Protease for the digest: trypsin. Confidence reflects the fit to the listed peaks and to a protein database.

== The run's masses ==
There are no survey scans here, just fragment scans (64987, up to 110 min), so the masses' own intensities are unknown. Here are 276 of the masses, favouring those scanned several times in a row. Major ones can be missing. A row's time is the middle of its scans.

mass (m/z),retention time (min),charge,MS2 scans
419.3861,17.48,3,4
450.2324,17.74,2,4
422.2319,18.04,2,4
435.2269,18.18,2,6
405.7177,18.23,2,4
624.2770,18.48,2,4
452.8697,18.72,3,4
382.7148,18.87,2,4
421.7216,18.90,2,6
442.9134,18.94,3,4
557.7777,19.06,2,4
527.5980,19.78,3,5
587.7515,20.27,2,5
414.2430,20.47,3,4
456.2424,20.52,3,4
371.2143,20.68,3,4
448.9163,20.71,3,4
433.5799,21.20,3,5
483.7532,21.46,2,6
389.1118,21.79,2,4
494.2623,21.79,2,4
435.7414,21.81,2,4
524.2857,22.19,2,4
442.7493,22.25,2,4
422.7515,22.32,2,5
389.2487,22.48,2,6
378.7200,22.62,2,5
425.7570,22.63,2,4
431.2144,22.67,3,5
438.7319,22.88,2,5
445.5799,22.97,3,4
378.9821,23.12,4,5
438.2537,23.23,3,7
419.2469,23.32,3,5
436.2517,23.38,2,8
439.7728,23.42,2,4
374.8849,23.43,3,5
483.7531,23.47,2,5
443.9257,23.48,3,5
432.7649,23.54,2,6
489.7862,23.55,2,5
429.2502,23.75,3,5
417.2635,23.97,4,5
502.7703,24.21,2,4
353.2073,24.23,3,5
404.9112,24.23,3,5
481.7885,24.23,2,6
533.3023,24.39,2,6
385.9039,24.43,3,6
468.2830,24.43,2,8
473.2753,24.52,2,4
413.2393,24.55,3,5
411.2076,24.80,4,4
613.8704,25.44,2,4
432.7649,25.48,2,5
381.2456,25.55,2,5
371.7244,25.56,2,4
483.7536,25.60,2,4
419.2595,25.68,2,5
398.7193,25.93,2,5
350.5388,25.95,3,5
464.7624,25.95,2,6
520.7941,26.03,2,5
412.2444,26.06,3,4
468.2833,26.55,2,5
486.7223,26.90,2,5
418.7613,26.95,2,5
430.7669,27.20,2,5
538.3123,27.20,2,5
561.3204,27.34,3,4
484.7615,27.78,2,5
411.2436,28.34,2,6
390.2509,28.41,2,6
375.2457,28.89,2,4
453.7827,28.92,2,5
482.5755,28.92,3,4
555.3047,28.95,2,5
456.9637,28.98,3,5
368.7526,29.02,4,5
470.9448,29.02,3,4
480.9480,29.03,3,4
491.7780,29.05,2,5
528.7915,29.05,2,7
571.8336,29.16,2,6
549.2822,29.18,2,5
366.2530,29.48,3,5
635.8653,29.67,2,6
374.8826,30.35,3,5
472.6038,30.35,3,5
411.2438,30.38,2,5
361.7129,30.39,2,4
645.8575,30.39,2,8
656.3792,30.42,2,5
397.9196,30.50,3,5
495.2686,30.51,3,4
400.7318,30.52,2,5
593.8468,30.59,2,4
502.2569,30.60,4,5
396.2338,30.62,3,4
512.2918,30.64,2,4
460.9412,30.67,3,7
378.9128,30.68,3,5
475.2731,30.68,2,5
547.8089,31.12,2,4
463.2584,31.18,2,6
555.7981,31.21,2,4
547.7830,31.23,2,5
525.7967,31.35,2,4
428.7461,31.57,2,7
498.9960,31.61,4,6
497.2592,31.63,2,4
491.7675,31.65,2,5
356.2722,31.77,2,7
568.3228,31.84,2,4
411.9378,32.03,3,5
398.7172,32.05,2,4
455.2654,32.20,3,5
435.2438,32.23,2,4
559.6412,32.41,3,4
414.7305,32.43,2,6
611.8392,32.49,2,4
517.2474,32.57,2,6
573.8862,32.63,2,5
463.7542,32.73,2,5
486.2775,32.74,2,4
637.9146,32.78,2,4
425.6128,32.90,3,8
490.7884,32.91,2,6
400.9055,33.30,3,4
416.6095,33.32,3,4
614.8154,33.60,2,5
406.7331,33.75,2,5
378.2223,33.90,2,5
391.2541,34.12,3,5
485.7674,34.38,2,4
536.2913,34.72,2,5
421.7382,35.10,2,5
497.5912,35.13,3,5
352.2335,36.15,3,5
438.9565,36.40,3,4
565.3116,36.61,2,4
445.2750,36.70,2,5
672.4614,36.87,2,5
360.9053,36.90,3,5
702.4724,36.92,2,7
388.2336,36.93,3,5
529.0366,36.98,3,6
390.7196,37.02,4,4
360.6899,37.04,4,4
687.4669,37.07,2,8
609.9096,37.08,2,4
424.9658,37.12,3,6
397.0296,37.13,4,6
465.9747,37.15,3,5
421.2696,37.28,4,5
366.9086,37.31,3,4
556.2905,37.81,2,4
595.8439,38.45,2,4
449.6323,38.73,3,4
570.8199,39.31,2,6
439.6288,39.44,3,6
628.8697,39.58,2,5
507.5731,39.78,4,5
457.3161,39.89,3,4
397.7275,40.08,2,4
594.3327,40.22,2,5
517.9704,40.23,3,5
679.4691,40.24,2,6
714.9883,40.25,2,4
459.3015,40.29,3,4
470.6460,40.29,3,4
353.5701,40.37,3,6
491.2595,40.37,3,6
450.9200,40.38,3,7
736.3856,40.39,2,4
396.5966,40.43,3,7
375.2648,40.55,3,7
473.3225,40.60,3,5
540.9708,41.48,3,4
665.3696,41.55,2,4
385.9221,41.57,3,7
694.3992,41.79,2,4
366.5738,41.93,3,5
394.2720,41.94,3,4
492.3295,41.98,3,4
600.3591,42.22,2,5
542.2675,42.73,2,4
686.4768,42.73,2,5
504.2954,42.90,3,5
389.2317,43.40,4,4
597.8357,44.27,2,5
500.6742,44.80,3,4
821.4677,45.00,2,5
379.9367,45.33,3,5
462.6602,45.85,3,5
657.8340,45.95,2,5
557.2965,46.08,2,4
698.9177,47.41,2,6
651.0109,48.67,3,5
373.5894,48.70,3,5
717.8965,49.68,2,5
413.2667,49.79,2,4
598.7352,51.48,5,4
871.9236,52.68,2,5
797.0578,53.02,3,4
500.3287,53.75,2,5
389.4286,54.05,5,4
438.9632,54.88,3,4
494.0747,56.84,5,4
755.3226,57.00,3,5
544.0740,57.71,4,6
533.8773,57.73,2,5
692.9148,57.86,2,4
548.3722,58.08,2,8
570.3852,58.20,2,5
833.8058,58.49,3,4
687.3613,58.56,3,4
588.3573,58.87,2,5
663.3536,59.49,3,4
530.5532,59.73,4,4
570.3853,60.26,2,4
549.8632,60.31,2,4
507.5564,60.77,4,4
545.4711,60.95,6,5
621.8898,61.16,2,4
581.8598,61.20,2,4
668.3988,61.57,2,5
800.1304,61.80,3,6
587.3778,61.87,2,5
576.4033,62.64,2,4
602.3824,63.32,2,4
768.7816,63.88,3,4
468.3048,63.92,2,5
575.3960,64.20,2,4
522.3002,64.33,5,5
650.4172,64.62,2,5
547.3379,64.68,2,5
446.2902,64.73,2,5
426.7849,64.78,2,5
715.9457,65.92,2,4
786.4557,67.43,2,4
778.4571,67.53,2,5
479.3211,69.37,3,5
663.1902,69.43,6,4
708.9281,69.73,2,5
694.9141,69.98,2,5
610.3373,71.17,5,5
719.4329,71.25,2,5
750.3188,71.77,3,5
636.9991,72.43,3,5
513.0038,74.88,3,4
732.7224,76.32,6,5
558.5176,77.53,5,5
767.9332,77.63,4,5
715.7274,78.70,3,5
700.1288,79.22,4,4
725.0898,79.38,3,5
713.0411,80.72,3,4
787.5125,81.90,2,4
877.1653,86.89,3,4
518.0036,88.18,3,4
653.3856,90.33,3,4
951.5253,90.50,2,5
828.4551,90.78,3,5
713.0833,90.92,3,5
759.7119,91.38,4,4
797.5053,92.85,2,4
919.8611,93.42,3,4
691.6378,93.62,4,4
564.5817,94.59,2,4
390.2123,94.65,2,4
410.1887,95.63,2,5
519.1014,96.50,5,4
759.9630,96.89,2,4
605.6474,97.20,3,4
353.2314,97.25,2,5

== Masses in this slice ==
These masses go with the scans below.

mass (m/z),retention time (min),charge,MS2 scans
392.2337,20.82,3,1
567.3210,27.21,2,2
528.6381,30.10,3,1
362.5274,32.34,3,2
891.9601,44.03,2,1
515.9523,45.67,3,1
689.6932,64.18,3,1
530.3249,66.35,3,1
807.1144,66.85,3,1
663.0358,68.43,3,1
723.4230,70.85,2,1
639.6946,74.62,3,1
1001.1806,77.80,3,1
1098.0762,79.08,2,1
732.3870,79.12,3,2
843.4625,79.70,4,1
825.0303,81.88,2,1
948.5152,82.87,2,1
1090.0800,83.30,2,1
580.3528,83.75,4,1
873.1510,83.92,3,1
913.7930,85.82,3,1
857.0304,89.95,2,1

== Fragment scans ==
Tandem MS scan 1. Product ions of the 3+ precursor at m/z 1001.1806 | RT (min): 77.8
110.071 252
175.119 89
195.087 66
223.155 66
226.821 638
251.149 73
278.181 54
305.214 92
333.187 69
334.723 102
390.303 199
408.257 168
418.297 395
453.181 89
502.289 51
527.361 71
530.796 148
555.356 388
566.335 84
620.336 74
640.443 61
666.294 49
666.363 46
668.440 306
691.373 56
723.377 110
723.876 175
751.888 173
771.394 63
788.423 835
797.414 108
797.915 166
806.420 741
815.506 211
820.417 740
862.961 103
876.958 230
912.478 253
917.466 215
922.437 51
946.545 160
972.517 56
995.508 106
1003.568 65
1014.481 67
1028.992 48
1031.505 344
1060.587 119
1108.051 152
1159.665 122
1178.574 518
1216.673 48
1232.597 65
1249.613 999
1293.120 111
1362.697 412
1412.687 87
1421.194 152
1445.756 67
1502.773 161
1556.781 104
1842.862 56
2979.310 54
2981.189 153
Matched peaks: Imm-H at 110.071 | y1 at 175.119 | int. GH at 195.087 | int. HL-CO at 223.155 | int. HL at 251.149 | b2^2 at 278.181 | whole tag at 305.214 | y3 at 333.187 | b3^2 at 334.723 | a1 at 390.303 | b4^2 at 408.257 | b1 at 418.297 | b6^2 at 502.289 | a2 at 527.361 | b7^2 at 530.796 | b2 at 555.356 | y6 at 620.336 | a3 at 640.443 | b3 at 668.440 | y7 at 691.373 | b11^2 at 723.377 | b11^2 M+1 at 723.876 | b12^2 at 751.888 | y8-NH3 at 771.394 | y8 at 788.423 | b4 at 815.506 | b13^2 at 820.417 | b14^2 at 876.958 | b15^2 at 912.478 | y9 at 917.466 | b5 at 946.545 | p-NH3^3 at 995.508 | b6 at 1003.568 | y10-NH3 at 1014.481 | y10 at 1031.505 | b7 at 1060.587 | b8 at 1159.665 | y11 at 1178.574 | b9 at 1216.673 | y12-NH3 at 1232.597 | y12 at 1249.613 | y13 at 1362.697 | b11 at 1445.756 | b12 at 1502.773 | y15 at 1556.781 | y18 at 1842.862
Leading candidate: (tmtpro)-IHLFMGGVGNDGHIAFNEPASSLASR [99%]

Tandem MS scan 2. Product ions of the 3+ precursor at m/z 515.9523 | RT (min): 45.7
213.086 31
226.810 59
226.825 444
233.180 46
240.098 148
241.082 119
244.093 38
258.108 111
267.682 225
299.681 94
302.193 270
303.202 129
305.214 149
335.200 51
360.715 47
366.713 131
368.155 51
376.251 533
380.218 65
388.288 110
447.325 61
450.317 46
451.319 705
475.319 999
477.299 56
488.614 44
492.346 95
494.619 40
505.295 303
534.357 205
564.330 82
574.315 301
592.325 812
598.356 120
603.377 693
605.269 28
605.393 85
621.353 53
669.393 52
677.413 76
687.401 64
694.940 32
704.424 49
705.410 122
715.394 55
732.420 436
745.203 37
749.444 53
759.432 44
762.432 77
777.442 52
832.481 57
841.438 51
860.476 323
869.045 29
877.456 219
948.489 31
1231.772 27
Matched peaks: int. GDA at 244.093 | y2-CH4SO^2 at 267.682 | y2^2 at 299.681 | y3-CH4SO^2 at 303.202 | whole tag at 305.214 | y3^2 at 335.200 | b1 at 376.251 | y1 at 451.319 | a2 at 477.299 | p-CH4SO^3 at 494.619 | b2 at 505.295 | y2-CH4SO at 534.357 | a3 at 564.330 | b3-H2O at 574.315 | b3 at 592.325 | y2 at 598.356 | y3-CH4SO at 605.393 | y3 at 669.393 | a4 at 677.413 | b4-H2O at 687.401 | b4 at 705.410 | b5 at 762.432 | y5-CH4SO at 777.442 | y5 at 841.438 | b6 at 877.456 | b7 at 948.489
Leading candidate: (tmtpro)-AESIGDAM(ox)K(tmtpro) [99%]

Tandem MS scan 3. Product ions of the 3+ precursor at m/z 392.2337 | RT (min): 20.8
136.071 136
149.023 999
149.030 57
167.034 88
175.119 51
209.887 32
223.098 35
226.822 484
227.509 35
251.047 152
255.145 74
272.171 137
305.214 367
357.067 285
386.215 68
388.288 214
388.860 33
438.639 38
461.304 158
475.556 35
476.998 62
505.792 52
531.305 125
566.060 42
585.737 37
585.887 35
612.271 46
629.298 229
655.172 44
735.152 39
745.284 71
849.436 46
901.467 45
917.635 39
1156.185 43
Matched peaks: y1 at 175.119 | y2-NH3 at 255.145 | y2 at 272.171 | whole tag at 305.214 | y3 at 386.215 | b2 at 461.304
Leading candidate: (tmtpro)-VGAVTGNPR [60%]

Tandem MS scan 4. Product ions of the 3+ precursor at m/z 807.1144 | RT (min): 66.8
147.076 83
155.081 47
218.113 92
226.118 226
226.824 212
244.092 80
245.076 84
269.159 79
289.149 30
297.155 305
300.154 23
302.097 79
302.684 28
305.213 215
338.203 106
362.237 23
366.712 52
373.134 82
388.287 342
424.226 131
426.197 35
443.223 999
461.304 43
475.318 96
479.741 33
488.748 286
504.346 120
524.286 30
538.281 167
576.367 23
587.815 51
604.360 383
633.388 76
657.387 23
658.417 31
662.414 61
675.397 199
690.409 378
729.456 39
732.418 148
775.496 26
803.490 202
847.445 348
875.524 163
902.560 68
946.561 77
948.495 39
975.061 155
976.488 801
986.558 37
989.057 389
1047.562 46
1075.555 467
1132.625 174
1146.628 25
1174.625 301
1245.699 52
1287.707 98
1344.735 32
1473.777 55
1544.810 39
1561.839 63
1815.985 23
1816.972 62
Matched peaks: y1 at 147.076 | int. PG at 155.081 | y2 at 218.113 | int. PGA at 226.118 | int. AGD at 244.092 | int. DE at 245.076 | y3 at 289.149 | int. PGAA at 297.155 | int. IGE at 300.154 | int. GDE at 302.097 | whole tag at 305.213 | b1 at 362.237 | int. EAGD at 373.134 | y5-NH3 at 426.197 | y5 at 443.223 | b2 at 475.318 | int. AK(tmtpro) at 504.346 | a3 at 576.367 | b3 at 604.360 | int. EAK(tmtpro) at 633.388 | b4-H2O at 657.387 | int. AK(tmtpro)PG at 658.417 | b4 at 675.397 | int. GEAK(tmtpro) at 690.409 | b5 at 732.418 | b6 at 847.445 | y6 at 875.524 | y7 at 946.561 | a7 at 948.495 | b7 at 976.488 | b14^2 at 989.057 | a8 at 1047.562 | b8 at 1075.555 | y9 at 1132.625 | a9 at 1146.628 | b9 at 1174.625 | y10 at 1245.699 | b10 at 1287.707 | b11 at 1344.735 | b12 at 1473.777 | b13 at 1544.810 | y16 at 1815.985
Leading candidate: (tmtpro)-GLEAGDEVVIGEAK(tmtpro)PGAAQ [99%]

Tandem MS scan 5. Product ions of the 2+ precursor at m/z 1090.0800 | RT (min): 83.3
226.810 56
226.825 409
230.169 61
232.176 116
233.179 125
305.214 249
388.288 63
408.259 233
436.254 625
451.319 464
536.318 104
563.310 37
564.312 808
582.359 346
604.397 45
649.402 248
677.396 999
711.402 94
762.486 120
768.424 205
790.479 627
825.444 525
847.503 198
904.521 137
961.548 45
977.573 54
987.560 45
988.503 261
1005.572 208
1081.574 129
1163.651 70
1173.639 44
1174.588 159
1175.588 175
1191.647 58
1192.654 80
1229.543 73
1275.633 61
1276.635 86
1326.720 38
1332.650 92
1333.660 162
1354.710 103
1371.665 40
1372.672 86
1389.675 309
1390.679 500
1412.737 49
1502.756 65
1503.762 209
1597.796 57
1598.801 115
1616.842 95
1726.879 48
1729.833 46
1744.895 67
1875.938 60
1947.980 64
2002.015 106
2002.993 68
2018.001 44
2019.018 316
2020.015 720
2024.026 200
Matched peaks: whole tag at 305.214 | a1 at 408.259 | b1 at 436.254 | y1 at 451.319 | a2 at 536.318 | b2 at 564.312 | y2 at 582.359 | a3 at 649.402 | b3 at 677.396 | y3 at 711.402 | a4 at 762.486 | y4 at 768.424 | b4 at 790.479 | y5 at 825.444 | b5 at 847.503 | b6 at 904.521 | a7 at 977.573 | b7-H2O at 987.560 | y6 at 988.503 | b7 at 1005.572 | p-NH3^2 at 1081.574 | a8 at 1163.651 | b8-H2O at 1173.639 | y7 at 1174.588 | y7 M+1 at 1175.588 | b8 at 1191.647 | b8 M+1 at 1192.654 | y8 at 1275.633 | y8 M+1 at 1276.635 | a9 at 1326.720 | y9 at 1332.650 | b9 at 1354.710 | y10-H2O at 1371.665 | y10 at 1389.675 | y10 M+1 at 1390.679 | y11 at 1502.756 | b12 at 1597.796 | y13-NH3 at 1726.879
Leading candidate: (tmtpro)-MQLIGGTWYGGEMK(tmtpro) [99%]

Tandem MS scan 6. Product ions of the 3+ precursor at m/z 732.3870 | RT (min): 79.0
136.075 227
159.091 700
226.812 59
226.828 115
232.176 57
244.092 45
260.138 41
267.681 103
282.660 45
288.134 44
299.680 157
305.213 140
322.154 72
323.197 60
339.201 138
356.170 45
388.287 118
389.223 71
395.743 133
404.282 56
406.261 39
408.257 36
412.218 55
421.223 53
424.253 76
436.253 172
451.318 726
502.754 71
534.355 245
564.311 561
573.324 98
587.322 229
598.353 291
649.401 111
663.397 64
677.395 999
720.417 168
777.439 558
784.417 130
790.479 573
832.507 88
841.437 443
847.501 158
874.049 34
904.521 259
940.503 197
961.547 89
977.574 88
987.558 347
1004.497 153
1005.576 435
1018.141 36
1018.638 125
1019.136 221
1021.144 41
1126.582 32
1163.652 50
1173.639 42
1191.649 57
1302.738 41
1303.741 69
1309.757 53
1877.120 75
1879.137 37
Compared with scan 5, the neutral mass is about 15.99 Da heavier. Shared peaks include that scan's b2, b3, b4, b5, b6, b7, b8 and y1. Moved by the same mass: scan 5's y2 to 598.353, y4 to 784.417, y5 to 841.437, y6 to 1004.497.
Matched peaks: Imm-Y at 136.075 | Imm-W at 159.091 | int. GGE at 244.092 | int. TW-CO at 260.138 | y2-CH4SO^2 at 267.681 | int. TW at 288.134 | y2^2 at 299.680 | whole tag at 305.213 | y5-CH4SO^2 at 389.223 | a1 at 408.257 | y5-H2O^2 at 412.218 | y5^2 at 421.223 | b1 at 436.253 | y1 at 451.318 | y6^2 at 502.754 | y2-CH4SO at 534.355 | b2 at 564.311 | y2 at 598.353 | a3 at 649.401 | y3-CH4SO at 663.397 | b3 at 677.395 | y4-CH4SO at 720.417 | y5-CH4SO at 777.439 | y4 at 784.417 | b4 at 790.479 | y5 at 841.437 | b5 at 847.501 | b6 at 904.521 | y6-CH4SO at 940.503 | a7 at 977.574 | b7-H2O at 987.558 | y6 at 1004.497 | b7 at 1005.576 | y7-CH4SO at 1126.582 | a8 at 1163.652 | b8-H2O at 1173.639 | b8 at 1191.649
Leading candidate: (tmtpro)-MQLIGGTWYGGEM(ox)K(tmtpro) [99%]

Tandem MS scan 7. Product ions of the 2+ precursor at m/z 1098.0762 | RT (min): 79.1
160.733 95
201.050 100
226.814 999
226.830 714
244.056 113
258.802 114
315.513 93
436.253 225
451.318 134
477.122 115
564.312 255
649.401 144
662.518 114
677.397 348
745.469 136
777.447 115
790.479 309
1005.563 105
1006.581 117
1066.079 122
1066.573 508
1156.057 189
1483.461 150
Same neutral mass as scan 6, at another charge and at about the same time. The peaks in common include that scan's b1, b2, b3, b4, b7 and y1.
Matched peaks: b1 at 436.253 | y1 at 451.318 | b2 at 564.312 | a3 at 649.401 | b3 at 677.397 | b4 at 790.479 | b7 at 1005.563 | p-CH4SO^2 at 1066.079
Leading candidate: (tmtpro)-MQLIGGTWYGGEM(ox)K(tmtpro) [90%]

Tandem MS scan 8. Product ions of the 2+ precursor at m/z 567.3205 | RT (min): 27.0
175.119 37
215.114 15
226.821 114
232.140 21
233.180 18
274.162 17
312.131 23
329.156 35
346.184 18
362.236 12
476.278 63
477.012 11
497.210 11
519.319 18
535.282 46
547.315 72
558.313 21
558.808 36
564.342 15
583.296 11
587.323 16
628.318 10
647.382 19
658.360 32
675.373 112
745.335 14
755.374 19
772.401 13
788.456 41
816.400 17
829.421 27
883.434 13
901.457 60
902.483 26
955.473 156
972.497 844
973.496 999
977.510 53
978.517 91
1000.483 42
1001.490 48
Matched peaks: y1 at 175.119 | y2-NH3 at 215.114 | y2 at 232.140 | y3-NH3 at 329.156 | y3 at 346.184 | b1 at 362.236 | b2 at 476.278 | a3 at 519.319 | b3 at 547.315 | p-H2O^2 at 558.313 | p-NH3^2 at 558.808 | y5 at 587.323 | a4 at 647.382 | y6 at 658.360 | b4 at 675.373 | y7-NH3 at 755.374 | y7 at 772.401 | b5 at 788.456
Leading candidate: (tmtpro)-GNAQLNGR [99%]

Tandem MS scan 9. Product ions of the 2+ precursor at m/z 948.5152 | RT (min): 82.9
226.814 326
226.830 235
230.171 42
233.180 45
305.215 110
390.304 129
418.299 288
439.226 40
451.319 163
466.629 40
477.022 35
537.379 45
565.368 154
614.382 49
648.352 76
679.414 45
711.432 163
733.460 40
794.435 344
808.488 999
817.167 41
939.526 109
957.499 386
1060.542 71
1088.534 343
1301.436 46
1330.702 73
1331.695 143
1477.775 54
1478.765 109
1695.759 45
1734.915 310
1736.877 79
Matched peaks: whole tag at 305.215 | a1 at 390.304 | b1 at 418.299 | y1 at 451.319 | a2 at 537.379 | b2 at 565.368 | y2 at 614.382 | b3 at 679.414 | y3 at 711.432 | b4 at 794.435 | y4 at 808.488 | y5 at 939.526 | b5 at 957.499 | a6 at 1060.542 | b6 at 1088.534
Leading candidate: (tmtpro)-LFNDYMPPYK(tmtpro) [99%]

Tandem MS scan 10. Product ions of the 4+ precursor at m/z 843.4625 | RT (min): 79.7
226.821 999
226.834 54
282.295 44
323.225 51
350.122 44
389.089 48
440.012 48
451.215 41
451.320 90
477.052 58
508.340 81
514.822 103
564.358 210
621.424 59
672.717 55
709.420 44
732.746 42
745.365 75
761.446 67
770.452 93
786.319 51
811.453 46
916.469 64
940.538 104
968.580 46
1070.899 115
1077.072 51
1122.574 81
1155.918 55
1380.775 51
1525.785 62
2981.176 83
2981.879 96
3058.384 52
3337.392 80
Matched peaks: y1 at 451.320 | y2 at 508.340 | b4^2 at 514.822 | b5^2 at 564.358 | y3 at 621.424 | b13^3 at 672.717 | b9-H2O^2 at 761.446 | b9^2 at 770.452 | y13^2 at 916.469 | y17^2 at 1122.574
Leading candidate: (tmtpro)-K(tmtpro)AGYVPESVPLEHHMFGMMLGK(tmtpro) [90%]

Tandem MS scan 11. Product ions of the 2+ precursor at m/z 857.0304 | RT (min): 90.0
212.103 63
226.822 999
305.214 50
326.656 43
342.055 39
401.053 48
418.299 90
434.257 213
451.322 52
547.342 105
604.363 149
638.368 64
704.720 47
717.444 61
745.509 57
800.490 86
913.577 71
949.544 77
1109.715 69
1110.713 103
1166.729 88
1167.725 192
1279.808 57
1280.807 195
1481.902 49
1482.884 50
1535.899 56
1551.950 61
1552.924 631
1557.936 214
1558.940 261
Matched peaks: whole tag at 305.214 | b1 at 434.257 | b2 at 547.342 | b3 at 604.363 | b5 at 800.490 | b6 at 913.577 | y11 at 1109.715 | y12 at 1166.729 | y13 at 1279.808
Leading candidate: (tmtpro)-ELGPVLTGLIVAAR [90%]

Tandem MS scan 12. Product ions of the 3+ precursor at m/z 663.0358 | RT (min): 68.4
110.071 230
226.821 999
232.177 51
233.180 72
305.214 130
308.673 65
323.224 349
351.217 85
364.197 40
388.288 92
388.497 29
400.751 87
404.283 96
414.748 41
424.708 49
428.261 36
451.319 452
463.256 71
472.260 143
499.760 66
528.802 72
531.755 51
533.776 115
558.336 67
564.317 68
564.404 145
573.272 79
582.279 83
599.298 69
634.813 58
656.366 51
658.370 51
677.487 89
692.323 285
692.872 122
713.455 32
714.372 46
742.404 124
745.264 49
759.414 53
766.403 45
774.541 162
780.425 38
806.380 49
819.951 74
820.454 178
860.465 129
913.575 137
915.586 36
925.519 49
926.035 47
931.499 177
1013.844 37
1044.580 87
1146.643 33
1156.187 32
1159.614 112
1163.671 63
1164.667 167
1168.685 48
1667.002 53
Matched peaks: Imm-H at 110.071 | whole tag at 305.214 | b3^2 at 308.673 | b5^2 at 414.748 | y4 at 428.261 | b6-H2O^2 at 463.256 | b6^2 at 472.260 | b7^2 at 528.802 | b8^2 at 564.317 | b10-H2O^2 at 656.366 | y6 at 658.370 | y7 at 759.414 | b12^2 at 780.425 | y8 at 860.465 | y9 at 931.499 | y10 at 1044.580 | y11 at 1159.614
Leading candidate: (tmtpro)-HSSIVDLATTMVVGPR [99%]

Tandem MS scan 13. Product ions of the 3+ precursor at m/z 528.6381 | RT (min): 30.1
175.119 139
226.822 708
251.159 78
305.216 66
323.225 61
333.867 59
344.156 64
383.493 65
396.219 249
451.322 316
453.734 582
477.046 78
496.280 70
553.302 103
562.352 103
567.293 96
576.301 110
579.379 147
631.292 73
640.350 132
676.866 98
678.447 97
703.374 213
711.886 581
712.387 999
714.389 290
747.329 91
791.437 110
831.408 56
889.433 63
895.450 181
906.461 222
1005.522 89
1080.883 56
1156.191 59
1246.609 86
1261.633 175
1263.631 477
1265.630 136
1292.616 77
Matched peaks: whole tag at 305.216 | b4^2 at 396.219 | y1 at 451.322 | b5^2 at 453.734 | y7-H2O^2 at 553.302 | y2-NH3 at 562.352 | b7^2 at 567.293 | y2 at 579.379 | y3 at 678.447 | b4 at 791.437 | b5-NH3 at 889.433 | b5 at 906.461 | b6 at 1005.522
Leading candidate: (tmtpro)-RSQDDVQK(tmtpro) [75%]

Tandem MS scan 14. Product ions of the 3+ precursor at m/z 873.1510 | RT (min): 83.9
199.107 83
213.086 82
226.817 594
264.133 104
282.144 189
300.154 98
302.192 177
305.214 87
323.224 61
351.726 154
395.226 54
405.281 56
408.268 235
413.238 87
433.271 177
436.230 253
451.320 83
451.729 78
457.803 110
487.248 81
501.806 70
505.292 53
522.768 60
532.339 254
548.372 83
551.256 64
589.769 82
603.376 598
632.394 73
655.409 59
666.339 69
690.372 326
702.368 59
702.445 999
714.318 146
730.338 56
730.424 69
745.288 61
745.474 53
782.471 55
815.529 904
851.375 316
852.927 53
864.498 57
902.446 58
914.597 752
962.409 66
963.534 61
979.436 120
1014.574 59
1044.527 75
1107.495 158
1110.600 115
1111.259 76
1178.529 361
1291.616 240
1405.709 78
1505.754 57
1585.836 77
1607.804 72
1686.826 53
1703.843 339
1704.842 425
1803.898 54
Matched peaks: int. PT at 199.107 | int. PTT-H2O at 282.144 | int. PTT at 300.154 | whole tag at 305.214 | a1 at 405.281 | int. PTTL at 413.238 | b1 at 433.271 | y3 at 436.230 | b2 at 532.339 | y4 at 551.256 | y9^2 at 589.769 | b3 at 603.376 | b4 at 702.445 | y5 at 714.318 | b5 at 815.529 | y6 at 851.375 | b6 at 914.597 | y7-NH3 at 962.409 | y7 at 979.436 | y8 at 1107.495 | y9 at 1178.529 | y10 at 1291.616 | y12 at 1505.754 | y14-NH3 at 1686.826 | y14 at 1703.843 | y14 M+1 at 1704.842
Leading candidate: (tmtpro)-QVAVLVPTTLLAQQHYDNFR [99%]

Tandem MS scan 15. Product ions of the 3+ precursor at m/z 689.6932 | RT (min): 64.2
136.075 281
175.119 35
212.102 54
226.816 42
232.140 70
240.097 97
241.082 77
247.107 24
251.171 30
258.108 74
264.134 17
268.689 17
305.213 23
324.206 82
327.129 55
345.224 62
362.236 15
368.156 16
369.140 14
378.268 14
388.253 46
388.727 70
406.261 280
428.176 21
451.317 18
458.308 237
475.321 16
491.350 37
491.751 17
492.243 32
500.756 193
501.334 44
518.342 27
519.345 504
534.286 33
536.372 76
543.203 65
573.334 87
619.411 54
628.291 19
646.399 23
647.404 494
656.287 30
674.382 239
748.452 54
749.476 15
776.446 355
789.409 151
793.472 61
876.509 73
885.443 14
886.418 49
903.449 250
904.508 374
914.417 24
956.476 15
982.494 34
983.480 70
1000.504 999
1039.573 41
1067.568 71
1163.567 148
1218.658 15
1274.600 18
Matched peaks: Imm-Y at 136.075 | y1 at 175.119 | int. PN at 212.102 | y2 at 232.140 | int. QE-H2O at 240.097 | int. QE at 258.108 | whole tag at 305.213 | int. PND at 327.129 | y3 at 345.224 | a1 at 378.268 | b1 at 406.261 | int. PNDT at 428.176 | y4 at 458.308 | a2 at 491.350 | y9-H2O^2 at 491.751 | y9-NH3^2 at 492.243 | y9^2 at 500.756 | b2-H2O at 501.334 | b2 at 519.345 | int. PNDTD at 543.203 | y5 at 573.334 | a3 at 619.411 | b3 at 647.404 | int. PNDTDL at 656.287 | y6 at 674.382 | a4 at 748.452 | b4 at 776.446 | y7 at 789.409 | a5 at 876.509 | y8-H2O at 885.443 | y8-NH3 at 886.418 | y8 at 903.449 | b5 at 904.508 | y9-H2O at 982.494 | y9-NH3 at 983.480 | y9 at 1000.504 | a6 at 1039.573 | b6 at 1067.568 | y10 at 1163.567 | y11-NH3 at 1274.600
Leading candidate: (tmtpro)-TLQEQYPNDTDLLGR [99%]

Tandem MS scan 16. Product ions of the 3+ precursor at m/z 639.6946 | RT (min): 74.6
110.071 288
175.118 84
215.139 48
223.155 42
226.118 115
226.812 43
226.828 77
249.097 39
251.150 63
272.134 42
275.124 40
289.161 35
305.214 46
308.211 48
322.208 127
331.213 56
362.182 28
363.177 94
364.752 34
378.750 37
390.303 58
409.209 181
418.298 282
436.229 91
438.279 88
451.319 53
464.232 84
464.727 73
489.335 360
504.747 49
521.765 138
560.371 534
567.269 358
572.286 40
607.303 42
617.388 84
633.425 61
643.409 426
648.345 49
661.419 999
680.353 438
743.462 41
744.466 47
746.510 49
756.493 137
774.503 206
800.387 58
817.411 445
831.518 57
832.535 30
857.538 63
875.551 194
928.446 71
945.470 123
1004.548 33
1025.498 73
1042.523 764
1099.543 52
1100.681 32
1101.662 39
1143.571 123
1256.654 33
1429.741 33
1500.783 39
Matched peaks: Imm-H at 110.071 | y1 at 175.118 | int. TI at 215.139 | int. HL-CO at 223.155 | int. PQ at 226.118 | int. HL at 251.150 | y2-NH3 at 272.134 | y2 at 289.161 | whole tag at 305.214 | int. PQH at 363.177 | a1 at 390.303 | y6^2 at 409.209 | b1 at 418.298 | y3 at 436.229 | y7-NH3^2 at 464.727 | b2 at 489.335 | y8^2 at 521.765 | b3 at 560.371 | y4 at 567.269 | y9^2 at 572.286 | int. PQHLM at 607.303 | a4 at 633.425 | b4-H2O at 643.409 | b4 at 661.419 | y5 at 680.353 | a5 at 746.510 | b5-H2O at 756.493 | b5 at 774.503 | y6-NH3 at 800.387 | y6 at 817.411 | b6-H2O at 857.538 | b6 at 875.551 | y7-NH3 at 928.446 | y7 at 945.470 | y8-NH3 at 1025.498 | y8 at 1042.523 | y9 at 1143.571 | y10 at 1256.654
Leading candidate: (tmtpro)-LAATITPQHLMFNR [99%]

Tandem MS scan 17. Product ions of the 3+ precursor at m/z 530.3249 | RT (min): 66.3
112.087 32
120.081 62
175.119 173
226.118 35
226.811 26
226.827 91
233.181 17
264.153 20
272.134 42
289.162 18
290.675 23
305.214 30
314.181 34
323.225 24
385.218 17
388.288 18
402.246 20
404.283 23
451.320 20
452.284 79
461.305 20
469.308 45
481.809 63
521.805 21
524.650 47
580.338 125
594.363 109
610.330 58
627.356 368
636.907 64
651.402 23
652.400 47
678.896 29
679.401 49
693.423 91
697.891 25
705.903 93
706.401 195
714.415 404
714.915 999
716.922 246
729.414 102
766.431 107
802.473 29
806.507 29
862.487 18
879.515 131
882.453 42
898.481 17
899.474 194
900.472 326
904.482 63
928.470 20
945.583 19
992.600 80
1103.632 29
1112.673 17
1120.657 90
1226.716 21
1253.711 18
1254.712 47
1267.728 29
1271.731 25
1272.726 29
Matched peaks: Imm-R-NH3 at 112.087 | Imm-F at 120.081 | y1 at 175.119 | y2-NH3 at 272.134 | y2 at 289.162 | whole tag at 305.214 | y5^2 at 314.181 | y3-NH3 at 385.218 | y3 at 402.246 | b1 at 452.284 | b5^2 at 481.809 | p-NH3^3 at 524.650 | b2 at 580.338 | b7^2 at 594.363 | y5-NH3 at 610.330 | y5 at 627.356 | b3 at 693.423 | y6-NH3 at 766.431 | b4 at 806.507 | y7-NH3 at 879.515 | b5-NH3 at 945.583 | y8-NH3 at 992.600 | y9-NH3 at 1120.657
Leading candidate: (tmtpro)-FQLLRPQINR [99%]

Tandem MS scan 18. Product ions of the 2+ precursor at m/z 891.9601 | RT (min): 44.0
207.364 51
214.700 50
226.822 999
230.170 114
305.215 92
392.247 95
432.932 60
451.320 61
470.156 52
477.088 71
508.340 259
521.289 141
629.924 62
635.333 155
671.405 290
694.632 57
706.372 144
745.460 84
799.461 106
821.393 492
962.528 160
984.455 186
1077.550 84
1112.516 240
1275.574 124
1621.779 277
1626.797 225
Matched peaks: whole tag at 305.215 | b1 at 392.247 | y1 at 451.320 | y2 at 508.340 | b2 at 521.289 | b3 at 635.333 | y3 at 671.405 | b4 at 706.372 | y4 at 799.461 | b5 at 821.393 | y5 at 962.528 | b6 at 984.455 | y6 at 1077.550 | b7 at 1112.516 | b8 at 1275.574
Leading candidate: (tmtpro)-SENADYQYGK(tmtpro) [99%]

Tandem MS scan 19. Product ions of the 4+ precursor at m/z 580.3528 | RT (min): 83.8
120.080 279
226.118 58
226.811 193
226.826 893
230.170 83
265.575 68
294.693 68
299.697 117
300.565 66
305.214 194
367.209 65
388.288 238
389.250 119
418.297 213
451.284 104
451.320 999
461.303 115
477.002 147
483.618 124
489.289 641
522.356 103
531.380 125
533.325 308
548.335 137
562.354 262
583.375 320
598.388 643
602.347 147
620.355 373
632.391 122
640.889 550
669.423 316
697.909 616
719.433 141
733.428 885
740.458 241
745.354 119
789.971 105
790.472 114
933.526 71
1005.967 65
Matched peaks: Imm-F at 120.080 | y2^2 at 299.697 | whole tag at 305.214 | b1 at 418.297 | y1 at 451.320 | b2 at 533.325 | int. K(tmtpro)D at 548.335 | b5^2 at 583.375 | y2 at 598.388 | b3-H2O at 602.347 | b3 at 620.355 | b6^2 at 640.889 | y3 at 669.423 | b7^2 at 697.909 | y4 at 740.458 | b9^2 at 789.971 | b9^2 M+1 at 790.472
Leading candidate: (tmtpro)-LDSIK(tmtpro)DNALAAFK(tmtpro) [99%]

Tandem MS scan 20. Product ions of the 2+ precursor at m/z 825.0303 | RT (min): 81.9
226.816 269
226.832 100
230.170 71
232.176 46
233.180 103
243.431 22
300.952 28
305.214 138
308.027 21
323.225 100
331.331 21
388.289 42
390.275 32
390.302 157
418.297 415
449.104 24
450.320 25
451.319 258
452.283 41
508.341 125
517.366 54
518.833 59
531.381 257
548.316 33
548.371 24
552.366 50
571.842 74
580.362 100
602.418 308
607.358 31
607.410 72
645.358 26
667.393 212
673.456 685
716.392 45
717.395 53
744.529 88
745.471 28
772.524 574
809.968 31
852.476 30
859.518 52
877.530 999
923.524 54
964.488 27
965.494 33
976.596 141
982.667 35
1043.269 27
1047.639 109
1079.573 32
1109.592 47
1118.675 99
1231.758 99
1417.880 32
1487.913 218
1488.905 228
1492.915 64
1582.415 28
Matched peaks: whole tag at 305.214 | a1 at 390.302 | b1 at 418.297 | y1 at 451.319 | b2 at 531.381 | y2 at 580.362 | b3 at 602.418 | y3 at 667.393 | b4 at 673.456 | a5 at 744.529 | b5 at 772.524 | y5-H2O at 859.518 | y5 at 877.530 | y6 at 976.596 | b7 at 982.667 | y7 at 1047.639 | y8 at 1118.675 | y9 at 1231.758
Leading candidate: (tmtpro)-LLAAVPLSEK(tmtpro) [99%]

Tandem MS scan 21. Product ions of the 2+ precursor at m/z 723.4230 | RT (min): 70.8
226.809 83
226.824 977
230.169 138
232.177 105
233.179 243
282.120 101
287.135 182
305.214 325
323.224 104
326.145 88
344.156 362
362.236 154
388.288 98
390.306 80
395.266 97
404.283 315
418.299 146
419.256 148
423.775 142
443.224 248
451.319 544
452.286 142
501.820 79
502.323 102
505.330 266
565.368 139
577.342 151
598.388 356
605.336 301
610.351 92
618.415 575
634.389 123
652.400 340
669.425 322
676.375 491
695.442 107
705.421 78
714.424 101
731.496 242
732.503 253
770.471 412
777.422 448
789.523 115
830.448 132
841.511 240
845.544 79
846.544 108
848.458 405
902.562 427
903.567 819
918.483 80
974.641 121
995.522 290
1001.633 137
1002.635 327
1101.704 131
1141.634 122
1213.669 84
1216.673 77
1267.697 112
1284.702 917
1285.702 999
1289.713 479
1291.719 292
Matched peaks: whole tag at 305.214 | b1 at 362.236 | b2 at 419.256 | y1 at 451.319 | a3 at 577.342 | y2 at 598.388 | b3 at 605.336 | y3-NH3 at 652.400 | y3 at 669.425 | b4 at 676.375 | p-H2O^2 at 714.424 | y4 at 770.471 | b5 at 777.422 | b6-H2O at 830.448 | y5 at 841.511 | b6 at 848.458 | b7 at 995.522
Leading candidate: (tmtpro)-GGWATAFK(tmtpro) [99%]

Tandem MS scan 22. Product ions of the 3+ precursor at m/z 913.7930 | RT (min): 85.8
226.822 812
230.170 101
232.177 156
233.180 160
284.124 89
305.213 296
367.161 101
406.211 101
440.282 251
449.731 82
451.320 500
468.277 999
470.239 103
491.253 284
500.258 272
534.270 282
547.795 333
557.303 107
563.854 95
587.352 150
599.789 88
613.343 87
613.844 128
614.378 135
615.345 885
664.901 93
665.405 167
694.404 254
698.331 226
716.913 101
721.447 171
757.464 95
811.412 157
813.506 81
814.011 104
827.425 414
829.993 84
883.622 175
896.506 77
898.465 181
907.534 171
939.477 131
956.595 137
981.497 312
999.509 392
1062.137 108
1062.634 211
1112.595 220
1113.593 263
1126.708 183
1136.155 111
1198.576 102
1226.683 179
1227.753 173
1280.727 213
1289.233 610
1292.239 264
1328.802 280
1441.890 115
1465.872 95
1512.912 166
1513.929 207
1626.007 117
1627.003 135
Matched peaks: whole tag at 305.213 | y1 at 451.320 | y3 at 694.404 | b3 at 698.331 | b4 at 811.412 | b5 at 939.477 | b7 at 1198.576
Leading candidate: (tmtpro)-DYDLQQMVLEYDDINEK(tmtpro) [60%] or (tmtpro)-DYDLQQMVLEYDDLNEK(tmtpro) [30%]

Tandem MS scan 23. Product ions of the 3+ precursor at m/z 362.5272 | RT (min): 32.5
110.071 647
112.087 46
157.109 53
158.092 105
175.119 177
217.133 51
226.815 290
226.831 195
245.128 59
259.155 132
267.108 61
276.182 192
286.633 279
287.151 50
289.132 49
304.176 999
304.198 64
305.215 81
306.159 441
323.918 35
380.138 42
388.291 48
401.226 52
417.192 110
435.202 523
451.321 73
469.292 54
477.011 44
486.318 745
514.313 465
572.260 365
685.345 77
Matched peaks: Imm-H at 110.071 | Imm-R-NH3 at 112.087 | y1-H2O at 157.109 | y1-NH3 at 158.092 | y1 at 175.119 | int. FP-CO at 217.133 | int. FP at 245.128 | int. HE at 267.108 | a2 at 276.182 | y4^2 at 286.633 | b2-NH3 at 287.151 | y2-NH3 at 289.132 | b2 at 304.176 | y2 at 306.159 | b3 at 401.226 | y3-H2O at 417.192 | y3 at 435.202 | a4 at 486.318 | b4 at 514.313 | y4 at 572.260 | y5 at 685.345
Leading candidate: RFPLHEMR [99%]

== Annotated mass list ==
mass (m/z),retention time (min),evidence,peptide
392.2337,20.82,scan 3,(tmtpro)-VGAVTGNPR (uncertain)
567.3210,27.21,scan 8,(tmtpro)-GNAQLNGR
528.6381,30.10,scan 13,(tmtpro)-RSQDDVQK(tmtpro) (uncertain)
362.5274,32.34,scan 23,RFPLHEMR
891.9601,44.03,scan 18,(tmtpro)-SENADYQYGK(tmtpro)
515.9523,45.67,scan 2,(tmtpro)-AESIGDAM(ox)K(tmtpro)
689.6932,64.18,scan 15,(tmtpro)-TLQEQYPNDTDLLGR
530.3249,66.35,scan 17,(tmtpro)-FQLLRPQINR
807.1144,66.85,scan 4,(tmtpro)-GLEAGDEVVIGEAK(tmtpro)PGAAQ
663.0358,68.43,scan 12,(tmtpro)-HSSIVDLATTMVVGPR
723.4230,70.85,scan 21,(tmtpro)-GGWATAFK(tmtpro)
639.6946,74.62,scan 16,(tmtpro)-LAATITPQHLMFNR
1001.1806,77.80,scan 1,(tmtpro)-IHLFMGGVGNDGHIAFNEPASSLASR
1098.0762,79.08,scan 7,(tmtpro)-MQLIGGTWYGGEM(ox)K(tmtpro)
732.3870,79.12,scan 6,(tmtpro)-MQLIGGTWYGGEM(ox)K(tmtpro)
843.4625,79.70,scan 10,(tmtpro)-K(tmtpro)AGYVPESVPLEHHMFGMMLGK(tmtpro)
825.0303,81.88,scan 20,(tmtpro)-LLAAVPLSEK(tmtpro)
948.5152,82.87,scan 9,(tmtpro)-LFNDYMPPYK(tmtpro)
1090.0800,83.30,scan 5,(tmtpro)-MQLIGGTWYGGEMK(tmtpro)
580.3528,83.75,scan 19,(tmtpro)-LDSIK(tmtpro)DNALAAFK(tmtpro)
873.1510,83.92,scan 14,(tmtpro)-QVAVLVPTTLLAQQHYDNFR
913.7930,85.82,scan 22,(tmtpro)-DYDLQQMVLEYDDINEK(tmtpro) (I or L uncertain)
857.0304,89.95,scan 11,(tmtpro)-ELGPVLTGLIVAAR